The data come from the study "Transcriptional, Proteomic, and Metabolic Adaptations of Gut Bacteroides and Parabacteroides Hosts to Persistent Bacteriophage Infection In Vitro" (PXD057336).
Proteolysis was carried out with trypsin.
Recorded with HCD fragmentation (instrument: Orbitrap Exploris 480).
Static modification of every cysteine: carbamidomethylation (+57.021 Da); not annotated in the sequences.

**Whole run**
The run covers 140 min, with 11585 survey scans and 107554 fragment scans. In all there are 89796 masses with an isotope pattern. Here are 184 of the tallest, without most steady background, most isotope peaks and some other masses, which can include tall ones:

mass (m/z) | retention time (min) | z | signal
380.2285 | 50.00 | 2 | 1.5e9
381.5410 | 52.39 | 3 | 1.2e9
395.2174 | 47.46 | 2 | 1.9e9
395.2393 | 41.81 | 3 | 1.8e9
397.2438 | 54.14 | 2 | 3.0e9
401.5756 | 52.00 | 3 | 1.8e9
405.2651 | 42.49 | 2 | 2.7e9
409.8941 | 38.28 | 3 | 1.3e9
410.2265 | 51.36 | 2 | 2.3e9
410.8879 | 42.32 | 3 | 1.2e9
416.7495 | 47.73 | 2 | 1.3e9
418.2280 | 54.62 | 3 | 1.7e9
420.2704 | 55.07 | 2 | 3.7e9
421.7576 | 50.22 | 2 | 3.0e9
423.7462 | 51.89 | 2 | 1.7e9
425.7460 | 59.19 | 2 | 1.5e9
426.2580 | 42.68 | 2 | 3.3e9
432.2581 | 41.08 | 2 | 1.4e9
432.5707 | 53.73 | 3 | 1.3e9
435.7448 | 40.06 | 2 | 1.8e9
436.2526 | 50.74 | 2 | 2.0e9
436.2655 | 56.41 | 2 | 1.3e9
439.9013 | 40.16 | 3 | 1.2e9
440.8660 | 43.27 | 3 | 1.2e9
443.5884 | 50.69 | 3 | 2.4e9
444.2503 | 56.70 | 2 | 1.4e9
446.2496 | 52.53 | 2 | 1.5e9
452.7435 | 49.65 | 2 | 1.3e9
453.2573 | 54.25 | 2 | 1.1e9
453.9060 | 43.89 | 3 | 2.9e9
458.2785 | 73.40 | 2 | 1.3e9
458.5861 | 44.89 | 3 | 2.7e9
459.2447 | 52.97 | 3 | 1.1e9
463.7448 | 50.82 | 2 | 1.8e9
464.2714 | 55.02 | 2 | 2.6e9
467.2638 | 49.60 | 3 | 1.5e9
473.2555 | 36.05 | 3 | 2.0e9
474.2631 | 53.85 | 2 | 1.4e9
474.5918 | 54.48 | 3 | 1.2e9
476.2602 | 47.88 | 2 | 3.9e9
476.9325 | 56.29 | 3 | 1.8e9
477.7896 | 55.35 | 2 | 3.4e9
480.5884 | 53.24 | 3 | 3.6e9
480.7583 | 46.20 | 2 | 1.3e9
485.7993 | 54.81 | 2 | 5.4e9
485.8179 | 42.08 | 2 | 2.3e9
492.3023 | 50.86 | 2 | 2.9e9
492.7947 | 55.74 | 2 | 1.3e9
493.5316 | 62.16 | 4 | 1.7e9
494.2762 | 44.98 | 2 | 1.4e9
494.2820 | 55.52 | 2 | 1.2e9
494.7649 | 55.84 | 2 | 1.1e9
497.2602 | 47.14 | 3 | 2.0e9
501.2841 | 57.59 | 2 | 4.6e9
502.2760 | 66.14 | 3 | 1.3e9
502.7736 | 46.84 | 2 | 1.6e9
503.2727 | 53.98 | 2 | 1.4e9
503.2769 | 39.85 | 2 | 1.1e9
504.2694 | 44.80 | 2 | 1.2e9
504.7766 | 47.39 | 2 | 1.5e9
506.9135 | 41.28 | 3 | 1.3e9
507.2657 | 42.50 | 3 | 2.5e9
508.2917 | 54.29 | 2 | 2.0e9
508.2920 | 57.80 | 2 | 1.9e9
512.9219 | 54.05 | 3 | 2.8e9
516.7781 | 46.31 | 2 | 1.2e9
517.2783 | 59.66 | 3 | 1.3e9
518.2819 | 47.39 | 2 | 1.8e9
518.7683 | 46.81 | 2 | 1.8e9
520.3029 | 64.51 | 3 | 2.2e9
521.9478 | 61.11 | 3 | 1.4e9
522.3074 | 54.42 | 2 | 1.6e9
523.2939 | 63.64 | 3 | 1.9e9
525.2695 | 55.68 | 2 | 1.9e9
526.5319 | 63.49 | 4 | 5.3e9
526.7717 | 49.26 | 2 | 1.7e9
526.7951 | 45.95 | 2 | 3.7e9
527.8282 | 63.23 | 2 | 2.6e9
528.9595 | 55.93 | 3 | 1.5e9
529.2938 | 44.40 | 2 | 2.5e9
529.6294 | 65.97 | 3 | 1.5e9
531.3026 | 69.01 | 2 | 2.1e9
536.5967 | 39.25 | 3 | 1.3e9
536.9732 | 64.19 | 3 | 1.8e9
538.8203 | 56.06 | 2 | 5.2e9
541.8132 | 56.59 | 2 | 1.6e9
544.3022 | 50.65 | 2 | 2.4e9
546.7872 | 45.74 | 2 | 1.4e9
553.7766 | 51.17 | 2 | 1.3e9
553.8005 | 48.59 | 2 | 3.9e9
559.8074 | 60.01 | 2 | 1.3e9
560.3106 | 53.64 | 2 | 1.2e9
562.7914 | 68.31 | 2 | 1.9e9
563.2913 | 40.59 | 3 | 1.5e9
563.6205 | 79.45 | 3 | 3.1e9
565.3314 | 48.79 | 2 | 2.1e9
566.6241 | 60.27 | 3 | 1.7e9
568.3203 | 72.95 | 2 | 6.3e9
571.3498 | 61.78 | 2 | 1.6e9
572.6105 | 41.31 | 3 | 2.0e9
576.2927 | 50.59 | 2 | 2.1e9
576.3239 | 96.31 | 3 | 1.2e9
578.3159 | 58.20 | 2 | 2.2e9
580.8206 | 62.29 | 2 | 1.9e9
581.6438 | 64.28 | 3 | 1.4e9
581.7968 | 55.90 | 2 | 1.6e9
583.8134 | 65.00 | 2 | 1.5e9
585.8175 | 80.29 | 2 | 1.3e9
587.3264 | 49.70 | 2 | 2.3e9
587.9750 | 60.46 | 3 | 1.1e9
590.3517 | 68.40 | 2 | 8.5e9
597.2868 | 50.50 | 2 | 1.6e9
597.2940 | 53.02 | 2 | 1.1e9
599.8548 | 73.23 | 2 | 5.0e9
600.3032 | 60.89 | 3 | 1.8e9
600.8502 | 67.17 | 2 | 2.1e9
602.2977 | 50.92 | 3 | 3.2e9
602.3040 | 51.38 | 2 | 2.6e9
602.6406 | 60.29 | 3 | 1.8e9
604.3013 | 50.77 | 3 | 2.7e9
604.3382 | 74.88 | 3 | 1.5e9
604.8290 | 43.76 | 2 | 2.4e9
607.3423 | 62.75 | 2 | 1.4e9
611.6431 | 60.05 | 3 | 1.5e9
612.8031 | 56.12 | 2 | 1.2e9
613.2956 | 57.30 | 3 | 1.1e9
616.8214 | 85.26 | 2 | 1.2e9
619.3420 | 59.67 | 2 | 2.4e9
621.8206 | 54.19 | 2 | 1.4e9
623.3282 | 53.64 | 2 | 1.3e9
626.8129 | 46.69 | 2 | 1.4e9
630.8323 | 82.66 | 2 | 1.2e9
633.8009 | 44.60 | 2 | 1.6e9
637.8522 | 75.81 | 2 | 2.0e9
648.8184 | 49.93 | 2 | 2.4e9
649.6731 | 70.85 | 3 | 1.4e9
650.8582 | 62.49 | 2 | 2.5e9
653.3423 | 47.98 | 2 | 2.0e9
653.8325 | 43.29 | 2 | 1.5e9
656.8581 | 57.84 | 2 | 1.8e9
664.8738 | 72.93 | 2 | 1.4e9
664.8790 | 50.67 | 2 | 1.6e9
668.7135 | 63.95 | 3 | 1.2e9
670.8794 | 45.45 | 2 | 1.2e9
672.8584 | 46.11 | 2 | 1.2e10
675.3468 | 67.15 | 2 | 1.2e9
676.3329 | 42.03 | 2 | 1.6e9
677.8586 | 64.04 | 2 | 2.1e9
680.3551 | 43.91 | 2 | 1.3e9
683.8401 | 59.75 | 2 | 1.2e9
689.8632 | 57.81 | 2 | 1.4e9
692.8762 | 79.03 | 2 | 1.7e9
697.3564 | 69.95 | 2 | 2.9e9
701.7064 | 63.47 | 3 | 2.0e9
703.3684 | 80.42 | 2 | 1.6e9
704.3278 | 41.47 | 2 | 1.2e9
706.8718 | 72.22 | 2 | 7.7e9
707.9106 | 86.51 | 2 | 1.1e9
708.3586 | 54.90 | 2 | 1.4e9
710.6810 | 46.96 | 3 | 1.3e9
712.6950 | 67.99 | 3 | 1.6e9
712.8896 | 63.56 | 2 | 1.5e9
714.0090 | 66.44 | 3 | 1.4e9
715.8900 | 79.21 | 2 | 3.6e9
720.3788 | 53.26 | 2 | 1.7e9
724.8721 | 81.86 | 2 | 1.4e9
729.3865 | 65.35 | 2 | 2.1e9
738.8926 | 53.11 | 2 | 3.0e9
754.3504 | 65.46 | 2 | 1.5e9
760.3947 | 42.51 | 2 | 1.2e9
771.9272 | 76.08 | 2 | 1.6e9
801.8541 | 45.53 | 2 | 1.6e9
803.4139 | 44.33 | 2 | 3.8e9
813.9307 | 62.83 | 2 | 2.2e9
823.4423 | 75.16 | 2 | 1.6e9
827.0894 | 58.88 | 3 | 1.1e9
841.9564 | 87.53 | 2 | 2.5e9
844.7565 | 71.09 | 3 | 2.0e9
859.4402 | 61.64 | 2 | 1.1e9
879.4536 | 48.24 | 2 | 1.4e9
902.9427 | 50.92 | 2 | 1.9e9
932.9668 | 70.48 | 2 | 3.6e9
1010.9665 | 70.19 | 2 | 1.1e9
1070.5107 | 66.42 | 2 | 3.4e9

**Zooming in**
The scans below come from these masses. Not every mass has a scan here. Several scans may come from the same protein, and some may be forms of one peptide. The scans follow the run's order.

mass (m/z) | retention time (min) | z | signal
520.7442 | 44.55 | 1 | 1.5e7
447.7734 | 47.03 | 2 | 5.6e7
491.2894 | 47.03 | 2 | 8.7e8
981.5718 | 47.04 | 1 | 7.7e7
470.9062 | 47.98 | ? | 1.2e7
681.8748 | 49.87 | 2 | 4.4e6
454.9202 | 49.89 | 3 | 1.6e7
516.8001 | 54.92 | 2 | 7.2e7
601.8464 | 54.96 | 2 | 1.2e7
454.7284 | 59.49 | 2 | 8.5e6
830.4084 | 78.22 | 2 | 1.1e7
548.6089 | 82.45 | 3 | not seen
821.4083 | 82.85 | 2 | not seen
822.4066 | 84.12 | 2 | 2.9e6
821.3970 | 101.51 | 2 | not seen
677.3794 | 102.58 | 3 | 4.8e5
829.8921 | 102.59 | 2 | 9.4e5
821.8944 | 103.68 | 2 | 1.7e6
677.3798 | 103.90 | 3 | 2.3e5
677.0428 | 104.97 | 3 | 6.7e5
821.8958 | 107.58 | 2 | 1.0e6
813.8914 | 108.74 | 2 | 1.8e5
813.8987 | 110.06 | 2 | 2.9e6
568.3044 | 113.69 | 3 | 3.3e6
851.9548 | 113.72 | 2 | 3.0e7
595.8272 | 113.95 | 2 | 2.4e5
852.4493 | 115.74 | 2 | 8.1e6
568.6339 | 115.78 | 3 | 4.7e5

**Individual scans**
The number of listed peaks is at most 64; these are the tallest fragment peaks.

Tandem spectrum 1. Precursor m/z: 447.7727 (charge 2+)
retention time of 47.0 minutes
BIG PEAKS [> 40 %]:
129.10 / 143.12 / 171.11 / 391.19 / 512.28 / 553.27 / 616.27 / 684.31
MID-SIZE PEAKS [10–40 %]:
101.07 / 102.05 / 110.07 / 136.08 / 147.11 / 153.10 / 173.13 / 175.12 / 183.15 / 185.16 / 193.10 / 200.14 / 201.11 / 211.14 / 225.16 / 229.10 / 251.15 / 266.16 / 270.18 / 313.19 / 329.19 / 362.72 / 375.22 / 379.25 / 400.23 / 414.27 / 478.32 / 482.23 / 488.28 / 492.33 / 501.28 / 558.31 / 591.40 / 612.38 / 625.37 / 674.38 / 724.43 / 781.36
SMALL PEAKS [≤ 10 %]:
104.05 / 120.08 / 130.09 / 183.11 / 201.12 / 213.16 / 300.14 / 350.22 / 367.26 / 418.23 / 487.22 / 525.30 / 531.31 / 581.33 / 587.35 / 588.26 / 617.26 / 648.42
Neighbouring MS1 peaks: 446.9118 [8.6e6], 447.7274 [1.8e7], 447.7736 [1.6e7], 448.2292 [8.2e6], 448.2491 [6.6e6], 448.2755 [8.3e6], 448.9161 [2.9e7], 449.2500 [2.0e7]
Peaks accounted for:
110.07,immonium H
143.12,a2
153.10,b2-H2O
171.11,b2
270.18,b3
313.19,y5++
350.22,VIH internal
362.72,y6++
375.22,y3
379.25,IHK internal
478.32,VIHK internal
492.33,IHKL internal
512.28,y4
625.37,y5
648.42,b6
724.43,y6
Assignment: GLVIHKLD
Posterior probability: 98%
Could also be: n/a

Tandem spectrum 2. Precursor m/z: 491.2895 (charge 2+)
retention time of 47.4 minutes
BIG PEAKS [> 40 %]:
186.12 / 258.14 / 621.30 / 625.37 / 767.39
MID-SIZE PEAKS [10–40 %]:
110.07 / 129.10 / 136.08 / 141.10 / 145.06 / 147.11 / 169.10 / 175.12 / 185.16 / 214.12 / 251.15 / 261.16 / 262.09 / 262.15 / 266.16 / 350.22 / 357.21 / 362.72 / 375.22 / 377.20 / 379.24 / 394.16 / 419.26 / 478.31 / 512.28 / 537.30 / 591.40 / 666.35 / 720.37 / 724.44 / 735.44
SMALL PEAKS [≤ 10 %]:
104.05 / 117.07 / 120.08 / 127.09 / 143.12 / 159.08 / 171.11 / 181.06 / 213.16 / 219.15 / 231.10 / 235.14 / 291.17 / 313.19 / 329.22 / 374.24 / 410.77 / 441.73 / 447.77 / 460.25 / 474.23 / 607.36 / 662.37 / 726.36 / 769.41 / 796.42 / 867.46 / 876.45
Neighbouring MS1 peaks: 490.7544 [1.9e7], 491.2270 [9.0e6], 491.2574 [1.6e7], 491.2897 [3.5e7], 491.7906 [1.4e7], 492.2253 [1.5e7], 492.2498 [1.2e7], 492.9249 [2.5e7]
Relative to scan 1, this peptide measures about 87.03 Da heavier. The two peak together, so the shorter may have broken off the longer in the ion source. The peaks in common include scan 1's y3, y4, y5, y5++, y6 and y6++. Moved by the same mass: scan 1's b2 to 258.14 (b3 here), b3 to 357.21 (b4 here), b6 to 735.44 (b7 here).
Peaks accounted for:
110.07,immonium H
117.07,a2
145.06,b2
258.14,b3
313.19,y5++
329.22,a4
350.22,VIH internal
357.21,b4
362.72,y6++
375.22,y3
379.24,IHK internal
419.26,y7++
447.77,y8++
478.31,VIHK internal
512.28,y4
607.36,b6
625.37,y5
724.44,y6
735.44,b7
Assignment: SGLVIHKLD
Posterior probability: 99%
Could also be: n/a
Probably mixed in: NVTEYLNK (2+), giving y1 147.11, b2 214.12, y2 261.16, y3 374.24, y4 537.30, y5 666.35, y6 767.39

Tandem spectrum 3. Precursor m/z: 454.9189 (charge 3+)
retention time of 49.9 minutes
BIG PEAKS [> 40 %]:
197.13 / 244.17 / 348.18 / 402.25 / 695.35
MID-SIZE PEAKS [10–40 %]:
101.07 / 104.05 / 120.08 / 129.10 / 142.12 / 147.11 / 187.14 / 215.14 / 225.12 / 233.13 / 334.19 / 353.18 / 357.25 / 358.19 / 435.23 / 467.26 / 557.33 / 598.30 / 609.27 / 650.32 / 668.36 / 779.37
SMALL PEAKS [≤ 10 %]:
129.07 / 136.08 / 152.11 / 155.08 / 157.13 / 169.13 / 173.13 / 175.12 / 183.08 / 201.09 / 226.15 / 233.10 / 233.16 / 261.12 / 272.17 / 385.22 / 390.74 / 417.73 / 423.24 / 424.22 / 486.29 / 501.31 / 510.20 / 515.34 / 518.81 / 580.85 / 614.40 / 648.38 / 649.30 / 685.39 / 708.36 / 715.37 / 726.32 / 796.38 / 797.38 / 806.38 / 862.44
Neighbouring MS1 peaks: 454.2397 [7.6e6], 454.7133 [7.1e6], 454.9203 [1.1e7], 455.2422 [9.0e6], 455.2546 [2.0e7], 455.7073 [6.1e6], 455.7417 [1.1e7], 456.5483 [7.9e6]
Peaks accounted for:
120.08,immonium F
175.12,y1
358.19,b6++
385.22,y4-NH3
402.25,y4
501.31,y5
580.85,y10++
648.38,y6
715.37,b6
862.44,b7
Assignment: SDKRIDFVGGIR
Posterior probability: 90%
Could also be: n/a

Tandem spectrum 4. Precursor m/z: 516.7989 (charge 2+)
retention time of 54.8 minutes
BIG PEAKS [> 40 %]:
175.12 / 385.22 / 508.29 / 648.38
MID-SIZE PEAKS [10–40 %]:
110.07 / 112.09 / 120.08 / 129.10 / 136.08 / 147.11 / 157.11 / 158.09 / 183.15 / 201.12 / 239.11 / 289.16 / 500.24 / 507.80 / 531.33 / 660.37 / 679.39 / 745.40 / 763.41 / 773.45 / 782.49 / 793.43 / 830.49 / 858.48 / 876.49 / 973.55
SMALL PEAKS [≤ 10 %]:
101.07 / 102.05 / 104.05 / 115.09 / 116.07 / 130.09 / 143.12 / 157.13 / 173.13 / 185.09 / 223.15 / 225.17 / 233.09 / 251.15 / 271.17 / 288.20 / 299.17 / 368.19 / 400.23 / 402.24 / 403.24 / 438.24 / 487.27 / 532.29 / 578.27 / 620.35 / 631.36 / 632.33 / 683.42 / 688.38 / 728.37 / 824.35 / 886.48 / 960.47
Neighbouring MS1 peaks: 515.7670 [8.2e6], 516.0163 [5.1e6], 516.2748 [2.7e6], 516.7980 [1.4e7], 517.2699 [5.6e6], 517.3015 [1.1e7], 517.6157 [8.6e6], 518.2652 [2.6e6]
Against scan 3, this peptide measures about 330.15 Da lighter. Shared peaks include scan 3's y1, y4 and y6. Shifted by that mass: scan 3's b6 to 385.22 (b3 here), b7 to 532.29 (b4 here).
Peaks accounted for:
112.09,immonium R-NH3
120.08,immonium F
157.11,y1-H2O
158.09,y1-NH3
175.12,y1
271.17,y2-NH3
288.20,y2
368.19,b3-NH3
385.22,b3
402.24,y4
507.80,prec-H2O++
508.29,prec-NH3++
532.29,b4
631.36,b5
648.38,y6
688.38,b6
728.37,b7-NH3
745.40,b7
763.41,y7
830.49,a8
858.48,b8
876.49,y8
Assignment: RIDFVGGIR
Posterior probability: 99%
Could also be: n/a

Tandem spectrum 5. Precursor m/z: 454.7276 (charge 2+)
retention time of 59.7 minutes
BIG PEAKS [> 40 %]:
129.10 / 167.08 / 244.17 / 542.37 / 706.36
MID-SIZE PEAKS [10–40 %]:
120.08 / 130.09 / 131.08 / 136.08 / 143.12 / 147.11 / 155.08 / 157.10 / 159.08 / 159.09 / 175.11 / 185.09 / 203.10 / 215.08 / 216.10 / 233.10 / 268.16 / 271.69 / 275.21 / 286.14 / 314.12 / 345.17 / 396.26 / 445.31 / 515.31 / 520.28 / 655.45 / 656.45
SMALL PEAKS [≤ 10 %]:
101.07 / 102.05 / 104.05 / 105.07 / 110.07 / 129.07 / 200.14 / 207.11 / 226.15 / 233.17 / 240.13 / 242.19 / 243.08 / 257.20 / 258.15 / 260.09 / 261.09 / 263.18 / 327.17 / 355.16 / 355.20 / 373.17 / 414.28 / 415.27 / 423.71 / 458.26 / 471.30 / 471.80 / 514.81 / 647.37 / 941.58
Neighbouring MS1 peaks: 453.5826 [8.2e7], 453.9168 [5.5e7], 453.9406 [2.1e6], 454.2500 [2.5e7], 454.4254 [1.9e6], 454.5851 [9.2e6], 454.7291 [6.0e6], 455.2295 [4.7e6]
Peaks accounted for:
102.05,immonium E
120.08,immonium F
129.10,y1-H2O
130.09,y1-NH3
147.11,y1
159.09,immonium W
175.11,a2
185.09,b2-H2O
203.10,b2
226.15,y2-H2O
244.17,y2
345.17,y5-NH3++
355.20,y3-H2O
520.28,y4
706.36,y5
Assignment: TTWFEPK
Posterior probability: 98%
Could also be: n/a

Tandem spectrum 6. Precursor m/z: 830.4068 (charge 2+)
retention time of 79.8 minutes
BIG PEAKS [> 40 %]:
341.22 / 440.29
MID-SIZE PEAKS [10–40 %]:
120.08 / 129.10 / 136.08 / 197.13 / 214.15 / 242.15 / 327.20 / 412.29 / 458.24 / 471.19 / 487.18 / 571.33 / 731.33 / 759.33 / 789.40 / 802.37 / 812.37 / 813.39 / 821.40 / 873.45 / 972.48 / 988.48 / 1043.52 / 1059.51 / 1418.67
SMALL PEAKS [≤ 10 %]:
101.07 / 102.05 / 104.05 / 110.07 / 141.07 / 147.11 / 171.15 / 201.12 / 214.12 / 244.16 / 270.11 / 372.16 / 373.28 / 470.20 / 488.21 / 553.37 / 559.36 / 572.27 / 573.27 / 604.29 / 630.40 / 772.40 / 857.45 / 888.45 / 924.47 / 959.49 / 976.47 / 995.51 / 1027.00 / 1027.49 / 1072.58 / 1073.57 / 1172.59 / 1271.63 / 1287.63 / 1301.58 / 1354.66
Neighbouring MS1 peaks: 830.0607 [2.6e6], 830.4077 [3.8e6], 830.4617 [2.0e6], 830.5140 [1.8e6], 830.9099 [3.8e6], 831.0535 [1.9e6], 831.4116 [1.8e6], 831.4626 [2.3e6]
Peaks accounted for:
101.07,a1
104.05,immonium M
129.10,y1-H2O
147.11,y1
214.15,a2
242.15,b2
244.16,y2
341.22,y3
471.19,b4-NH3
488.21,b4
772.40,y7
821.40,prec-H2O++
873.45,y8
924.47,y9-CH4SO
988.48,y9
995.51,y10-CH4SO
1059.51,y10
1172.59,y11
1287.63,y12
1301.58,b12-H2O
1354.66,y13-CH4SO
1418.67,y13
Assignment: QLMDIADTGNIM(ox)PPK
Posterior probability: 99%
Could also be: n/a

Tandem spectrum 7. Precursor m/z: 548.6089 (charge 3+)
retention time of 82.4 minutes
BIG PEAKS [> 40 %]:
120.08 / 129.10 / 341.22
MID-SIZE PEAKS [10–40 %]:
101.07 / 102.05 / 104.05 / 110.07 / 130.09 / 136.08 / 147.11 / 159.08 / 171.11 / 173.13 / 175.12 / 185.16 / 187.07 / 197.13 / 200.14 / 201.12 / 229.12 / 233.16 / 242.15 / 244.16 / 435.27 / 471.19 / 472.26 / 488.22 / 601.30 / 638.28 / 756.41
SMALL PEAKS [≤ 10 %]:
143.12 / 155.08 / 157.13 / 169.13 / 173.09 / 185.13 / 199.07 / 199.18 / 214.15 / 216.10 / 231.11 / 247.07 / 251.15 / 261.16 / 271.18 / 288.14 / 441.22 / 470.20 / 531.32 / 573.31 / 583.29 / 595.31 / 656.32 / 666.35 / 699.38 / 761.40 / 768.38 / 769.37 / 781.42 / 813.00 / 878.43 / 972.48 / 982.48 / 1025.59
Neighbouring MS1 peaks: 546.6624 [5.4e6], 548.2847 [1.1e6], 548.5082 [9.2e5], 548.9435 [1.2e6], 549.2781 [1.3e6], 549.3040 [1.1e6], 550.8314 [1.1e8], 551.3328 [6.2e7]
Relative to scan 6, this peptide measures about 15.99 Da lighter. The peaks in common include scan 6's b2, b4, y1, y2 and y3. Shifted by that mass: scan 6's y7 to 756.41, y9 to 972.48.
Peaks accounted for:
101.07,a1
104.05,immonium M
129.10,y1-H2O
130.09,y1-NH3
147.11,y1
171.11,y3++
214.15,a2
242.15,b2
244.16,y2
341.22,y3
471.19,b4-NH3
472.26,y4
488.22,b4
573.31,a5
583.29,b5-H2O
601.30,b5
699.38,y6
756.41,y7
972.48,y9
Assignment: QLMDIADTGNIMPPK
Posterior probability: 99%
Could also be: n/a

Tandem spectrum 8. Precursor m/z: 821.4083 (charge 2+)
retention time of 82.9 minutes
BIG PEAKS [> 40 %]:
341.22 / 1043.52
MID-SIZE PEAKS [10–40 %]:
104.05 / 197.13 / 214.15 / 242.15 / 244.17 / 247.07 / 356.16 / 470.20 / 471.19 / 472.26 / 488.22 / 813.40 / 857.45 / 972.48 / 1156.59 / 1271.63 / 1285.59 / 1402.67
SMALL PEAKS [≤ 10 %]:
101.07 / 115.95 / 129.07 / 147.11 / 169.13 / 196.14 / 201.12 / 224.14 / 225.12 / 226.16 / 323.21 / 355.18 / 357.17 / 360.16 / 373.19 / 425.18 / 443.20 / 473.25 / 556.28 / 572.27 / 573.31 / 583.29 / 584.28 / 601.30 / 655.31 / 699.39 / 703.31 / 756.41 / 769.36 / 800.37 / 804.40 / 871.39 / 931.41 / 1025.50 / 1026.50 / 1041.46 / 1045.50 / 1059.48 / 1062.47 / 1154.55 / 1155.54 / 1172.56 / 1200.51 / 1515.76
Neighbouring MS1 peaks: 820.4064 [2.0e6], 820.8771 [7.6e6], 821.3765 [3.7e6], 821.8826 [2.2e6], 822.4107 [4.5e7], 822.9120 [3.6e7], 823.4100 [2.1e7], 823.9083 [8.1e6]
Peaks accounted for: no ion series assigned
Assignment: unidentified

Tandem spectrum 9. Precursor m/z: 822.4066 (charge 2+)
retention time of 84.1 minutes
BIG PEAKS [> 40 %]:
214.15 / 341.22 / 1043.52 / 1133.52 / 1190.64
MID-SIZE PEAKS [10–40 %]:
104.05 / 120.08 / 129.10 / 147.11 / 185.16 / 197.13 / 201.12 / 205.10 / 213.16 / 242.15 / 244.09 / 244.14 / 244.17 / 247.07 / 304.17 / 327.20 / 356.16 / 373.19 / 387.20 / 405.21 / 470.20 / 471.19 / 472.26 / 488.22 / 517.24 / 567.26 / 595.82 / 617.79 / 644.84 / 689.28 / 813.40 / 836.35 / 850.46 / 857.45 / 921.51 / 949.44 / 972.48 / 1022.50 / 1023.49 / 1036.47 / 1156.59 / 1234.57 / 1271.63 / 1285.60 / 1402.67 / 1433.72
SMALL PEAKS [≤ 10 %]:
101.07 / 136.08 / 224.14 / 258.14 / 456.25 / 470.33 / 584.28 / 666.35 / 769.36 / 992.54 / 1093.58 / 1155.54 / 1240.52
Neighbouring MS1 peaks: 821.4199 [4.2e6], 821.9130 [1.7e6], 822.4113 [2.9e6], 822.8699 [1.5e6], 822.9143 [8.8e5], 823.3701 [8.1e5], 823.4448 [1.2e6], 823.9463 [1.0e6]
Same neutral mass as scan 7, in a different charge state, but 2 min later. Shared peaks include that scan's b2, b4, y1, y2, y3, y4 and y9.
Peaks accounted for:
101.07,a1
104.05,immonium M
129.10,y1-H2O
147.11,y1
214.15,a2
224.14,b2-H2O
242.15,b2
244.17,y2
247.07,MD internal
341.22,y3
356.16,b3-NH3
373.19,b3
470.20,b4-H2O
471.19,b4-NH3
472.26,y4
488.22,b4
584.28,b5-NH3
813.40,prec-H2O++
857.45,y8
972.48,y9
1043.52,y10
1155.54,b11-NH3
1271.63,y12
1285.60,b12-H2O
1402.67,y13
Assignment: QLMDIADTGNIMPPK
Posterior probability: 99%
Could also be: n/a

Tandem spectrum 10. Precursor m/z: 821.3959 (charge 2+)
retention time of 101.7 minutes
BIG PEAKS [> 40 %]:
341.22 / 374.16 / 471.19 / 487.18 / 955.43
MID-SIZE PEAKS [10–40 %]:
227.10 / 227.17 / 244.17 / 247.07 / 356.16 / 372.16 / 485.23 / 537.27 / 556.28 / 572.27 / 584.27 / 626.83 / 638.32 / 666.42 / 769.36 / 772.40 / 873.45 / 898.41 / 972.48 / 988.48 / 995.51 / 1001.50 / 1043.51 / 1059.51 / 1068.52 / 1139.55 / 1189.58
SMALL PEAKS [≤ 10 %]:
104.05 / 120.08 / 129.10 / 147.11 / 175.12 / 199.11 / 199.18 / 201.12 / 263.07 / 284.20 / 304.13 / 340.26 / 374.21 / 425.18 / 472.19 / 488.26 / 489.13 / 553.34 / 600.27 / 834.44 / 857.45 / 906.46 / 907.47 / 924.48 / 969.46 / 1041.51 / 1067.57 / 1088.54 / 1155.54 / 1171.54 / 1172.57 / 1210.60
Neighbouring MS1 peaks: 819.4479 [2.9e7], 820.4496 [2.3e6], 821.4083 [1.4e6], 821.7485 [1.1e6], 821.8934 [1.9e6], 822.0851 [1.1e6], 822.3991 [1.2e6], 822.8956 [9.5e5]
Peaks accounted for: no ion series assigned
Assignment: unassigned

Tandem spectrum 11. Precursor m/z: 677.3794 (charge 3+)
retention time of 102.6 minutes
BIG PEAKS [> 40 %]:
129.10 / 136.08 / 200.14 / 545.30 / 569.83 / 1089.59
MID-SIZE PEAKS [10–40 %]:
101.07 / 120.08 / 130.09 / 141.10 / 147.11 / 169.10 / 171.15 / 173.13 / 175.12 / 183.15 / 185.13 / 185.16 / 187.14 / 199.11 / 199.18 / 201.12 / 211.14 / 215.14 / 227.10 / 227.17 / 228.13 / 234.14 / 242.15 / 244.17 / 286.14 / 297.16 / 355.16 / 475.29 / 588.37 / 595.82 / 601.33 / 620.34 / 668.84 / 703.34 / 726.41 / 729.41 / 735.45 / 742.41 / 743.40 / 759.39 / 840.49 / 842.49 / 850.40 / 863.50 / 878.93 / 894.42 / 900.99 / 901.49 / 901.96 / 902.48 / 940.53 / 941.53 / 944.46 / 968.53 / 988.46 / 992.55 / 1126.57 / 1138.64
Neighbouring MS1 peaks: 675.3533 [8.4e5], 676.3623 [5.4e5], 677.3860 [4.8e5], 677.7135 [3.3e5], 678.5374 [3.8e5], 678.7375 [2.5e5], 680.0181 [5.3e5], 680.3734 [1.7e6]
Peaks accounted for:
101.07,immonium Q
120.08,immonium F
129.10,y1-H2O
130.09,y1-NH3
147.11,y1
171.15,a2
234.14,y2
242.15,AAV internal
286.14,LN(deam)G internal
355.16,PEQ internal
475.29,y5
545.30,y10++
588.37,y6
595.82,y11++
840.49,b8
863.50,y8
941.53,b9
992.55,y9
1089.59,y10
Assignment: VVKDLN(deam)GLTPEQFLAAVSK
Posterior probability: 75%
Could also be: other (confidence 25%)

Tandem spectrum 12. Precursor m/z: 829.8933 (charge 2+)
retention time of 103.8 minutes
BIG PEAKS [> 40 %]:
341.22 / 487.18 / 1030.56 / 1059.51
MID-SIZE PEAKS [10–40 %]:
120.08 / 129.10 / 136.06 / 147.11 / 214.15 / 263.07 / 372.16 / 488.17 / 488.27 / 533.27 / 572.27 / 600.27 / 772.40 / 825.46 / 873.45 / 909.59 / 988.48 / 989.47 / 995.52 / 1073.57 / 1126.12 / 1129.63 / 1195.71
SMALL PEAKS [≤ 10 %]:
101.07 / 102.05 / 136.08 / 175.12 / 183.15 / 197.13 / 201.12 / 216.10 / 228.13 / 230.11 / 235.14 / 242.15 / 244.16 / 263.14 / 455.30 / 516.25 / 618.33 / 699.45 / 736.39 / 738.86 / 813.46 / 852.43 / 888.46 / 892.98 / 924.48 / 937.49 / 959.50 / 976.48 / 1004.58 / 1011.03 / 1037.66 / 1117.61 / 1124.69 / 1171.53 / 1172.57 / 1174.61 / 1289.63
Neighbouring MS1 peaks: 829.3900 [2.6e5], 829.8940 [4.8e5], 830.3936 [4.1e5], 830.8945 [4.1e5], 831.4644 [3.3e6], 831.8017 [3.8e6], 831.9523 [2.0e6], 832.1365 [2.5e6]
Relative to scan 6, the neutral mass is about 1.03 Da lighter. The peaks in common include scan 6's y1, y2, y3, y7, y8, y9 and y10. Moved by the same mass: that scan's b4 to 487.18.
Peaks accounted for:
101.07,immonium Q
129.10,y1-H2O
147.11,y1
197.13,a2
244.16,y2
341.22,y3
372.16,b3
487.18,b4
572.27,a5
600.27,b5
772.40,y7
873.45,y8
924.48,y9-CH4SO
988.48,y9
995.52,y10-CH4SO
1059.51,y10
1171.53,b11
Assignment: (pyro)-QLM(ox)DIADTGNIM(ox)PPK
Posterior probability: 99%
Could also be: n/a

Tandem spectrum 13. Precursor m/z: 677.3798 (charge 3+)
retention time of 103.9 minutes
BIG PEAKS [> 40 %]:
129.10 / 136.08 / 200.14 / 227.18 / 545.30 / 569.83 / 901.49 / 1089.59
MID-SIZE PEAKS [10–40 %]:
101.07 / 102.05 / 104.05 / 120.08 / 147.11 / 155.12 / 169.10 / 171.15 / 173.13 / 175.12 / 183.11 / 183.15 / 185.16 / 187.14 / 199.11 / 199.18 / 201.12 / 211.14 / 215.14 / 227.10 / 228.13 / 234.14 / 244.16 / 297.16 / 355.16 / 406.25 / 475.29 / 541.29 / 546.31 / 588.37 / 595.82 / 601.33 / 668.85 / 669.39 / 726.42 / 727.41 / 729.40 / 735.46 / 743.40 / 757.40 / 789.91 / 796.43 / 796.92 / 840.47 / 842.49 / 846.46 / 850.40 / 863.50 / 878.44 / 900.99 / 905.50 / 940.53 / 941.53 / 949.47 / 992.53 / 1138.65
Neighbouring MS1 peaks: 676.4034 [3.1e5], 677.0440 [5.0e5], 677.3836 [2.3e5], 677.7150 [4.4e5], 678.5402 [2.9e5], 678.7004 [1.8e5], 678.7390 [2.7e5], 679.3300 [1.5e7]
Peaks accounted for:
101.07,immonium Q
102.05,immonium E
120.08,immonium F
129.10,y1-H2O
147.11,y1
155.12,b3-H2O++
171.15,a2
234.14,y2
355.16,PEQ internal
475.29,y5
545.30,y10++
588.37,y6
595.82,y11++
727.41,b7
840.47,b8
846.46,y8-NH3
863.50,y8
941.53,b9
992.53,y9
1089.59,y10
Assignment: VVKDLN(deam)GLTPEQFLAAVSK
Posterior probability: 40%
Could also be: VVKDLNGLTPEQFLAAVSK isolated at M+1 (confidence 15%); other (confidence 45%)

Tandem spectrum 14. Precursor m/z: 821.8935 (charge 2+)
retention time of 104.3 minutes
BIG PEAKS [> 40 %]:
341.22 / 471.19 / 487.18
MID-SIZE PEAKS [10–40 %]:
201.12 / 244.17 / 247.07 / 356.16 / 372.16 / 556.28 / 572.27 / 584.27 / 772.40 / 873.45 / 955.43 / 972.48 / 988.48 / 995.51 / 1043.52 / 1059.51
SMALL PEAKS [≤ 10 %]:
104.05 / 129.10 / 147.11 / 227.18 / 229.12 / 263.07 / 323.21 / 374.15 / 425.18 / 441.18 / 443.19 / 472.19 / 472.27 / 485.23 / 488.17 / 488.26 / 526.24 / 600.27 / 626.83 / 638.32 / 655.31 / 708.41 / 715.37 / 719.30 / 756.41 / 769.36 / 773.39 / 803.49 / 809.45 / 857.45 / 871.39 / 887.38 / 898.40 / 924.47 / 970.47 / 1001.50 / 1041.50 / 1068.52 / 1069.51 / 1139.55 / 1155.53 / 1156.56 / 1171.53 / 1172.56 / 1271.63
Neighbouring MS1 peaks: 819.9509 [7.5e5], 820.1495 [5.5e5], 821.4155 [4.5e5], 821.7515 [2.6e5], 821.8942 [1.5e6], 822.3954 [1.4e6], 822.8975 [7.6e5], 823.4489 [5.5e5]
Relative to scan 12, the neutral mass is about 16.00 Da lighter. Shared peaks include scan 12's y1, y2, y3, y7, y8, y9 and y10. Shifted by that mass: that scan's b3 to 356.16, b4 to 471.19, b5 to 584.27, b11 to 1155.53.
Peaks accounted for:
104.05,immonium M
129.10,y1-H2O
147.11,y1
201.12,DI-CO internal
229.12,DI internal
244.17,y2
247.07,MD internal
323.21,y3-H2O
341.22,y3
356.16,b3
443.19,a4
471.19,b4
556.28,a5
584.27,b5
655.31,b6
708.41,y7-CH4SO
772.40,y7
809.45,y8-CH4SO
871.39,b8
873.45,y8
924.47,y9-CH4SO
970.47,y9-H2O
988.48,y9
995.51,y10-CH4SO
1041.50,y10-H2O
1059.51,y10
1155.53,b11
Assignment: (pyro)-QLMDIADTGNIM(ox)PPK
Posterior probability: 99%
Could also be: n/a
Probably mixed in: LGIPTALTNDANAAAIGEMTYGAAR (3+), giving y6 638.32, y7 769.36, y8 898.40, y9 955.43, y11 1139.55

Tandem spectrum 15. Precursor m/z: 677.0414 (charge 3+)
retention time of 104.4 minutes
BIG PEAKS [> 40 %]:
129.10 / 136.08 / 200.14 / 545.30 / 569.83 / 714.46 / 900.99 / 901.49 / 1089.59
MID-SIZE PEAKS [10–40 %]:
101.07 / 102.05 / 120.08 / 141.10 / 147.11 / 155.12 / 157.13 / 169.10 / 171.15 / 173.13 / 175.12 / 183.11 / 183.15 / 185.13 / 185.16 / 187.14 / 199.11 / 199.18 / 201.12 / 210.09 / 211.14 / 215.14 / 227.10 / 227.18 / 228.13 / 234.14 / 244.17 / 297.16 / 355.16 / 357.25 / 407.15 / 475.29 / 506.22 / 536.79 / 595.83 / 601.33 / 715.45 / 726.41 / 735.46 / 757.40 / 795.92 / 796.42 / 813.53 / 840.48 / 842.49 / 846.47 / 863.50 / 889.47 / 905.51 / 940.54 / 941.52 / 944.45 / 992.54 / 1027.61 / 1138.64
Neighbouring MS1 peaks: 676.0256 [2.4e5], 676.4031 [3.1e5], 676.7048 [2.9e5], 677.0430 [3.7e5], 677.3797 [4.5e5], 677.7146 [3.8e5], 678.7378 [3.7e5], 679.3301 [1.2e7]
Peaks accounted for:
101.07,immonium Q
102.05,immonium E
120.08,immonium F
129.10,y1-H2O
147.11,y1
155.12,b3-H2O++
171.15,a2
234.14,y2
355.16,PEQ internal
475.29,y5
536.79,y10-NH3++
545.30,y10++
595.83,y11++
726.41,b7
846.47,y8-NH3
863.50,y8
940.54,b9
992.54,y9
1089.59,y10
Assignment: VVKDLNGLTPEQFLAAVSK
Posterior probability: 90%
Could also be: n/a

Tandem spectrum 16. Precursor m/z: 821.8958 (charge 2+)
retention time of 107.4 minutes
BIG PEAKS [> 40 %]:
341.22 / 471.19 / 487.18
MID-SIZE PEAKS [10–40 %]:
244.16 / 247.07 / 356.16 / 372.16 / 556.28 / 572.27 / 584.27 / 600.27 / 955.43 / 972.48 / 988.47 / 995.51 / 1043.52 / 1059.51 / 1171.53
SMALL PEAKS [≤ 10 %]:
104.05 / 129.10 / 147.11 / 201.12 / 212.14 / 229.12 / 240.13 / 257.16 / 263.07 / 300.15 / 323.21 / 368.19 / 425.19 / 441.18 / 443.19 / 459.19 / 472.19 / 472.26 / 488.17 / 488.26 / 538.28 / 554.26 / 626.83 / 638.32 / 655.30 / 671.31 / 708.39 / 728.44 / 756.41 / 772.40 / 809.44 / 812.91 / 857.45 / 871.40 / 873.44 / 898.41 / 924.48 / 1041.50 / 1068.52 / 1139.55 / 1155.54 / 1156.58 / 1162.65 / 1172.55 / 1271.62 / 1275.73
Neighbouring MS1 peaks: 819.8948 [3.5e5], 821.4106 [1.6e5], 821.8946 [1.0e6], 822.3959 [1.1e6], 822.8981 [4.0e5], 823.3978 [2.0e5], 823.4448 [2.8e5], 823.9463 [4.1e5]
The same precursor as scan 14, but 3 min later. A modification may sit on another residue here, which would move the fragments between the two sites. The peaks in common include scan 14's y1, y2 and y3.
Peaks accounted for:
104.05,immonium M
129.10,y1-H2O
147.11,y1
201.12,DI-CO internal
229.12,DI internal
244.16,y2
263.07,M(ox)D internal
300.15,DIA internal
323.21,y3-H2O
341.22,y3
372.16,b3
459.19,a4
487.18,b4
572.27,a5
600.27,b5
671.31,b6
756.41,y7
857.45,y8
972.48,y9
1043.52,y10
1171.53,b11
1271.62,y12
Assignment: (pyro)-QLM(ox)DIADTGNIMPPK
Posterior probability: 99%
Could also be: n/a

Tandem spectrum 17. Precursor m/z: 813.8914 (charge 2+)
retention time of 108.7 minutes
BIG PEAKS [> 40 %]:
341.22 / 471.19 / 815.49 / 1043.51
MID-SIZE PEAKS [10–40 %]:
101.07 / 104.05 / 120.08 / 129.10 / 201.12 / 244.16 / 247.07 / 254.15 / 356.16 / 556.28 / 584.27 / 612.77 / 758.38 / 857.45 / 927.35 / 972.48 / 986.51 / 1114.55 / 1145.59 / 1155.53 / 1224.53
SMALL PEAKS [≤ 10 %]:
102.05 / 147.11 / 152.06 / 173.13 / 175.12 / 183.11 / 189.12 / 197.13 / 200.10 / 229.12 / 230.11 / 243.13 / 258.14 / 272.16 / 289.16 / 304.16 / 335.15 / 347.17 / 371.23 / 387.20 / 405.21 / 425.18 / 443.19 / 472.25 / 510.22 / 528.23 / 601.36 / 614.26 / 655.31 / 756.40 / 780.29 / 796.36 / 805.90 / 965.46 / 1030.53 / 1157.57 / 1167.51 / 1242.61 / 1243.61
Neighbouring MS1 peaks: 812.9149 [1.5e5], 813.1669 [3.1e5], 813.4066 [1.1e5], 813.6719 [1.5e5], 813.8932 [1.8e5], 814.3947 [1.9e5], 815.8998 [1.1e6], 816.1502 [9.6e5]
Relative to scan 14, the neutral mass is about 16.00 Da lighter. The peaks in common include that scan's b3, b4, b5, b6, b11, y1, y2 and y3. Moved by the same mass: that scan's y7 to 756.40, y8 to 857.45, y9 to 972.48, y10 to 1043.51.
Peaks accounted for:
101.07,immonium Q
104.05,immonium M
129.10,y1-H2O
147.11,y1
197.13,a2
201.12,DI-CO internal
229.12,DI internal
244.16,y2
247.07,MD internal
341.22,y3
356.16,b3
443.19,a4
471.19,b4
472.25,y4
556.28,a5
584.27,b5
655.31,b6
756.40,y7
758.38,y14++
857.45,y8
972.48,y9
1043.51,y10
1155.53,b11
Assignment: (pyro)-QLMDIADTGNIMPPK
Posterior probability: 90%
Could also be: n/a

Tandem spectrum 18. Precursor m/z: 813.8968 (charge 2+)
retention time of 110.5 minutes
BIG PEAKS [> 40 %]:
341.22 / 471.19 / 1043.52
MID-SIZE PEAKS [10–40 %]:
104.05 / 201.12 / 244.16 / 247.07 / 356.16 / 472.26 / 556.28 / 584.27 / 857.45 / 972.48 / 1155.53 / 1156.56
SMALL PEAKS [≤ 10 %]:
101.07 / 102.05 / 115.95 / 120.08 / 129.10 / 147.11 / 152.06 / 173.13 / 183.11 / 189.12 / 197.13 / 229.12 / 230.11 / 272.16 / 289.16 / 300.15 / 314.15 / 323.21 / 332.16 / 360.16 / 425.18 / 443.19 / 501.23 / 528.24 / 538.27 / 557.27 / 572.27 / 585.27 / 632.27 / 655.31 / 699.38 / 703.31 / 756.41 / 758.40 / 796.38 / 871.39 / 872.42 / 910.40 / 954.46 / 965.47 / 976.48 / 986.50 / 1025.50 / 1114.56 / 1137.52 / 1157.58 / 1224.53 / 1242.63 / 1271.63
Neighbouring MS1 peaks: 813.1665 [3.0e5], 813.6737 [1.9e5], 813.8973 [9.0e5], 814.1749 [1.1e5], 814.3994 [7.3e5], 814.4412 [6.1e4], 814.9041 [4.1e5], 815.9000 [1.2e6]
Same precursor as scan 17, but 2 min later. Shared peaks include scan 17's y1, y2, y3, y4, y7, y8, y9 and y10.
Peaks accounted for:
101.07,immonium Q
104.05,immonium M
129.10,y1-H2O
147.11,y1
197.13,a2
244.16,y2
247.07,MD internal
300.15,DIA internal
323.21,y3-H2O
341.22,y3
356.16,b3
360.16,LMD internal
443.19,a4
471.19,b4
472.26,y4
556.28,a5
584.27,b5
655.31,b6
699.38,y6
756.41,y7
857.45,y8
910.40,b9-H2O
954.46,y9-H2O
972.48,y9
1025.50,y10-H2O
1043.52,y10
1137.52,b11-H2O
1155.53,b11
1271.63,y12
Assignment: (pyro)-QLMDIADTGNIMPPK
Posterior probability: 99%
Could also be: n/a

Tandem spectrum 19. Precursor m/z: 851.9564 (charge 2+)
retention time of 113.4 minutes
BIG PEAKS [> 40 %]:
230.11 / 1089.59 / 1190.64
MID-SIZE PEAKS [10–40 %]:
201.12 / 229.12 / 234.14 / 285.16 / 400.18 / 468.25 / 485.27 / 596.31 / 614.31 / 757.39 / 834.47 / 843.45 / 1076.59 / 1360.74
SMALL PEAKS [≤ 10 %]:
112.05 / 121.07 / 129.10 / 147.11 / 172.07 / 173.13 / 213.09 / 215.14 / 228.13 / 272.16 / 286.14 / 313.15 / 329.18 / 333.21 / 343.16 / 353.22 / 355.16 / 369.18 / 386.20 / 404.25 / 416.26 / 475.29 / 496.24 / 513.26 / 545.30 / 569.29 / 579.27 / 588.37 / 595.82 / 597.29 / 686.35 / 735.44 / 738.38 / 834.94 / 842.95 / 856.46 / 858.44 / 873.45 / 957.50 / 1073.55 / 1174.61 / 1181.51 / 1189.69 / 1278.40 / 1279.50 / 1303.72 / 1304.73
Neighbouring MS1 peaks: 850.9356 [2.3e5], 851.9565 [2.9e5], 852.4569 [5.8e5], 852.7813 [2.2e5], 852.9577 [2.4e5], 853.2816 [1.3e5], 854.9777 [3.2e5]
Relative to scan 15, this peptide measures about 326.20 Da lighter. The peaks in common include scan 15's y1, y2, y5, y10, y10++ and y11++.
Peaks accounted for:
129.10,y1-H2O
147.11,y1
172.07,NG internal
201.12,a2
215.14,LT internal
228.13,LN internal
229.12,b2
234.14,y2
272.16,GLT internal
285.16,LNG internal
329.18,AAVS internal
333.21,y3
343.16,b3
355.16,PEQ internal
386.20,NGLT internal
400.18,b4
404.25,y4
475.29,y5
485.27,a5
496.24,b5-NH3
513.26,b5
545.30,y10++
588.37,y6
595.82,y11++
597.29,b6-NH3
614.31,b6
686.35,PEQFLA internal
735.44,y7
842.95,prec-H2O++
843.45,prec-NH3++
1089.59,y10
1190.64,y11
1303.72,y12
1304.73,y12 isotope
1360.74,y13
Assignment: DLNGLTPEQFLAAVSK
Posterior probability: 99%
Could also be: n/a

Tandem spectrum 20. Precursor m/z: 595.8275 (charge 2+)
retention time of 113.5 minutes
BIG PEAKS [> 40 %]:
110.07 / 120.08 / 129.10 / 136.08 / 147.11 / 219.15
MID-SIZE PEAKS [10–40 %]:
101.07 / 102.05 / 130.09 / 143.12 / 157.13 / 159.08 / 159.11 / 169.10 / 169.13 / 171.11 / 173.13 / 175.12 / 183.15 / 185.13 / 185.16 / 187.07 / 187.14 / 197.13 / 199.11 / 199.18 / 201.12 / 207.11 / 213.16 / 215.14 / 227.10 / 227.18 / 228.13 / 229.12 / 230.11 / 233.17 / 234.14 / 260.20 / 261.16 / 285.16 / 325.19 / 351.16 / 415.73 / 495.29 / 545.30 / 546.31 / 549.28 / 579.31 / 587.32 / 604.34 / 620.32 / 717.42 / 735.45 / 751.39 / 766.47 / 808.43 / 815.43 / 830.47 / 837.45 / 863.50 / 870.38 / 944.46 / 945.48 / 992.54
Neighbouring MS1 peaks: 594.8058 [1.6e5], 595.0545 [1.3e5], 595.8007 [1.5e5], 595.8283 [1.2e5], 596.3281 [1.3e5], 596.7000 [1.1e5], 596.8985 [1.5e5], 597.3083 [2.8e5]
Against scan 19, this peptide measures about 512.26 Da lighter. Shared peaks include scan 19's y1, y2 and y10++.
Peaks accounted for:
101.07,immonium Q
102.05,immonium E
120.08,immonium F
129.10,y1-H2O
130.09,y1-NH3
147.11,y1
171.11,a2
199.11,b2
234.14,y2
545.30,y10++
717.42,y7-H2O
863.50,y8
992.54,y9
Assignment: TPEQFLAAVSK
Posterior probability: 99%
Could also be: n/a

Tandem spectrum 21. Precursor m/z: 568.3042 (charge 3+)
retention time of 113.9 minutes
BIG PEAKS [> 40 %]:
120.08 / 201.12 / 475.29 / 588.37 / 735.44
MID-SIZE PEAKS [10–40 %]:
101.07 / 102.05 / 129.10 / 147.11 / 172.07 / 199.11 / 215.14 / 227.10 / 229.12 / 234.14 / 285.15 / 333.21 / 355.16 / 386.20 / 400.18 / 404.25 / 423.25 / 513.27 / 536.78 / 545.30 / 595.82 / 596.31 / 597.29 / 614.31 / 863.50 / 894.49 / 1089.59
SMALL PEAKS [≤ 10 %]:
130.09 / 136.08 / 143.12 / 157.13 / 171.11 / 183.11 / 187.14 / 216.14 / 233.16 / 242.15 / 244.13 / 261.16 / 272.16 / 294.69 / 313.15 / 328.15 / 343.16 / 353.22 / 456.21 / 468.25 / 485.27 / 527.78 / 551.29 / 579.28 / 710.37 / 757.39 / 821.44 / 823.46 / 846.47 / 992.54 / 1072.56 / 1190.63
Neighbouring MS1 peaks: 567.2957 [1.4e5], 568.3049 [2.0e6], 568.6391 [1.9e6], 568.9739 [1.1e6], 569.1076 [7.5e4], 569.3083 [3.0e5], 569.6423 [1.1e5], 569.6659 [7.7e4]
Same neutral mass as scan 19, in a different charge state. The peaks in common include scan 19's y4, y5, y6, y7, y10, y10++, y11 and y11++.
Peaks accounted for:
101.07,immonium Q
102.05,immonium E
120.08,immonium F
129.10,y1-H2O
130.09,y1-NH3
143.12,GL-CO internal
147.11,y1
171.11,GL internal
172.07,NG internal
187.14,LT-CO internal
199.11,TP internal
201.12,a2
215.14,LT internal
216.14,y2-H2O
227.10,PE internal
229.12,b2
233.16,FL-CO internal
234.14,y2
242.15,AAV internal
261.16,FL internal
272.16,GLT internal
285.15,LNG internal
294.69,y6++
328.15,TPE internal
333.21,y3
343.16,b3
355.16,PEQ internal
386.20,NGLT internal
400.18,b4
404.25,y4
423.25,y8-H2O++
456.21,TPEQ internal
475.29,y5
485.27,a5
513.27,b5
536.78,y10-NH3++
545.30,y10++
588.37,y6
595.82,y11++
597.29,b6-NH3
614.31,b6
735.44,y7
846.47,y8-NH3
863.50,y8
992.54,y9
1072.56,y10-NH3
1089.59,y10
1190.63,y11
Assignment: DLNGLTPEQFLAAVSK
Posterior probability: 99%
Could also be: n/a

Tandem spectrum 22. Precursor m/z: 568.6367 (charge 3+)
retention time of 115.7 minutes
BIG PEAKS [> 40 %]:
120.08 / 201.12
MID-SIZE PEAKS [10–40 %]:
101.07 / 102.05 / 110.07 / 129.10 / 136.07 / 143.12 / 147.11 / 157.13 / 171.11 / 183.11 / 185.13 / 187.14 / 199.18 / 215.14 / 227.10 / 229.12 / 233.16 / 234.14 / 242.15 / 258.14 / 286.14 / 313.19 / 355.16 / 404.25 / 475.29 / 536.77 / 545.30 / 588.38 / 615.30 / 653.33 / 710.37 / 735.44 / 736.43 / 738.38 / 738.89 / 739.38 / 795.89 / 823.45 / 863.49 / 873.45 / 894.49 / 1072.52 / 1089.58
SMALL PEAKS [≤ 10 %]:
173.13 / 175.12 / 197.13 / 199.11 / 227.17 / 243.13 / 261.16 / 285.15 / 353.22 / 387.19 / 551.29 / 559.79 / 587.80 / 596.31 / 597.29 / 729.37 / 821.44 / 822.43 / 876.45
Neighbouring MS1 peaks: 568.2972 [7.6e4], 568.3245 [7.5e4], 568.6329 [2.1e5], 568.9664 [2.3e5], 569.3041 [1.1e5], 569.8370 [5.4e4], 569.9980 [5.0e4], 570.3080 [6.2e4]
Against scan 19, the neutral mass is about 0.99 Da heavier. Recurring here: that scan's y1, y2, y4, y5, y6, y7, y10 and y10++. Moved by the same mass: scan 19's b6 to 615.30.
Peaks accounted for:
101.07,immonium Q
102.05,immonium E
120.08,immonium F
129.10,y1-H2O
147.11,y1
201.12,a2
229.12,b2
234.14,y2
242.15,AAV internal
258.14,AVS internal
286.14,LN(deam)G internal
355.16,PEQ internal
387.19,N(deam)GLT internal
404.25,y4
475.29,y5
545.30,y10++
588.38,y6
597.29,b6-H2O
615.30,b6
735.44,y7
738.38,y14++
863.49,y8
1089.58,y10
Assignment: DLN(deam)GLTPEQFLAAVSK
Posterior probability: 75%
Could also be: DLNGLTPEQFLAAVSK isolated at M+1 (confidence 15%)

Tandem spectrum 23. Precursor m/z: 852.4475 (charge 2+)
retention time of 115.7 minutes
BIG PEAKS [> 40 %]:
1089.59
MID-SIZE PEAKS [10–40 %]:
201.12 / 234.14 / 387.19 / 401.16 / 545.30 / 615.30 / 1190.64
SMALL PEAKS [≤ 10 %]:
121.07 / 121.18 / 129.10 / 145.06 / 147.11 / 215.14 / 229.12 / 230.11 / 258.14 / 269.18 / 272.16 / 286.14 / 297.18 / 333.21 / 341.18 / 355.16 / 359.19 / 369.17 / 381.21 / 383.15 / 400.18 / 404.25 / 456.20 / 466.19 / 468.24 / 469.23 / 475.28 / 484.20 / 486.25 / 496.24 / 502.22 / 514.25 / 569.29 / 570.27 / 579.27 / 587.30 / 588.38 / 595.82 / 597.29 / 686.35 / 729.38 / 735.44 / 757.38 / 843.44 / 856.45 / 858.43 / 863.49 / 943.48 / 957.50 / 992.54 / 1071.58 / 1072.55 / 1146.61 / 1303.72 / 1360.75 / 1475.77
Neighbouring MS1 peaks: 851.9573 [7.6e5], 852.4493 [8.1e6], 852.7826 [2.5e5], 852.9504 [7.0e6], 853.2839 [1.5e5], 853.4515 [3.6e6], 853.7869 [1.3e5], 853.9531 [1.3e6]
Relative to scan 19, the neutral mass is about 0.98 Da heavier. Recurring here: that scan's y5, y7, y10, y10++, y11, y11++, y12 and y13. Shifted by that mass: that scan's b4 to 401.16, b5 to 514.25, b6 to 615.30.
Peaks accounted for:
129.10,y1-H2O
147.11,y1
201.12,a2
215.14,LT internal
229.12,b2
234.14,y2
258.14,AVS internal
272.16,GLT internal
286.14,LN(deam)G internal
333.21,y3
355.16,PEQ internal
383.15,b4-H2O
387.19,N(deam)GLT internal
401.16,b4
404.25,y4
456.20,TPEQ internal
475.28,y5
486.25,a5
496.24,b5-H2O
514.25,b5
545.30,y10++
587.30,y11-NH3++
595.82,y11++
597.29,b6-H2O
615.30,b6
686.35,PEQFLA internal
729.38,y14-H2O++
735.44,y7
843.44,prec-H2O++
863.49,y8
992.54,y9
1071.58,y10-H2O
1072.55,y10-NH3
1089.59,y10
1190.64,y11
1303.72,y12
1360.75,y13
1475.77,y14
Assignment: DLN(deam)GLTPEQFLAAVSK
Posterior probability: 99%
Could also be: n/a

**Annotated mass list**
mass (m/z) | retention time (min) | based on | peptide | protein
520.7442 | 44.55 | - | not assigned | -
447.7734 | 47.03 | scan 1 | GLVIHKLD | DUF1015 domain-containing protein (A0A412NXN6)
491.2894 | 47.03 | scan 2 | SGLVIHKLD | DUF1015 domain-containing protein (A0A412NXN6)
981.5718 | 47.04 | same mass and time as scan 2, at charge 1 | SGLVIHKLD | DUF1015 domain-containing protein (A0A412NXN6)
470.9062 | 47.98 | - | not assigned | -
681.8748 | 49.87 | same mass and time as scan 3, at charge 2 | SDKRIDFVGGIR | DUF1015 domain-containing protein (A0A412NXN6)
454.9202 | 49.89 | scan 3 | SDKRIDFVGGIR | DUF1015 domain-containing protein (A0A412NXN6)
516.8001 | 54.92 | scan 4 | RIDFVGGIR | DUF1015 domain-containing protein (A0A412NXN6)
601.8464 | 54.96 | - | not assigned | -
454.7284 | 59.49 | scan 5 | TTWFEPK | DUF1015 domain-containing protein (A0A412NXN6)
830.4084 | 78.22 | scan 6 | QLMDIADTGNIM(ox)PPK | DUF1015 domain-containing protein (A0A412NXN6)
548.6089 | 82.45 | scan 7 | QLMDIADTGNIMPPK | DUF1015 domain-containing protein (A0A412NXN6)
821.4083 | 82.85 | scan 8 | not assigned | -
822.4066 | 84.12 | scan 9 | QLMDIADTGNIMPPK | DUF1015 domain-containing protein (A0A412NXN6)
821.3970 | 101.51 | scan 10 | not assigned | -
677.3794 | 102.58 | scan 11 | VVKDLN(deam)GLTPEQFLAAVSK (uncertain) | DUF1015 domain-containing protein (A0A412NXN6), if the peptide is right
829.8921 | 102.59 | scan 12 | (pyro)-QLM(ox)DIADTGNIM(ox)PPK | DUF1015 domain-containing protein (A0A412NXN6)
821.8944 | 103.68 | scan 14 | (pyro)-QLMDIADTGNIM(ox)PPK | DUF1015 domain-containing protein (A0A412NXN6)
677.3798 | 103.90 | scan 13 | VVKDLN(deam)GLTPEQFLAAVSK (only a guess) | DUF1015 domain-containing protein (A0A412NXN6), if the peptide is right
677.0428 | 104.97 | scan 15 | VVKDLNGLTPEQFLAAVSK | DUF1015 domain-containing protein (A0A412NXN6)
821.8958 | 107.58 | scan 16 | (pyro)-QLM(ox)DIADTGNIMPPK | DUF1015 domain-containing protein (A0A412NXN6)
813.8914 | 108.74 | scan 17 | (pyro)-QLMDIADTGNIMPPK | DUF1015 domain-containing protein (A0A412NXN6)
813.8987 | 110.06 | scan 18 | (pyro)-QLMDIADTGNIMPPK | DUF1015 domain-containing protein (A0A412NXN6)
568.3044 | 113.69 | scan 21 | DLNGLTPEQFLAAVSK | DUF1015 domain-containing protein (A0A412NXN6)
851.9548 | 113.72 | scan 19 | DLNGLTPEQFLAAVSK | DUF1015 domain-containing protein (A0A412NXN6)
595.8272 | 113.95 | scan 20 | TPEQFLAAVSK | DUF1015 domain-containing protein (A0A412NXN6)
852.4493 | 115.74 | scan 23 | DLN(deam)GLTPEQFLAAVSK | DUF1015 domain-containing protein (A0A412NXN6)
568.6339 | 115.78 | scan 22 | DLN(deam)GLTPEQFLAAVSK (uncertain) | DUF1015 domain-containing protein (A0A412NXN6)

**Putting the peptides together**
- Scans 1, 2, 3, 4, 5, 6, 7, 9, 12, 14, 15, 16, 17, 18, 19, 20, 21, 22 and 23: 9 peptides of DUF1015 domain-containing protein (DWX27_20805, A0A412NXN6, Bacteroides intestinalis). These scans cover residues 259-277, 345-356, 383-404 and 407-415 of its 415 residues. Scans 11 and 13 may belong here too.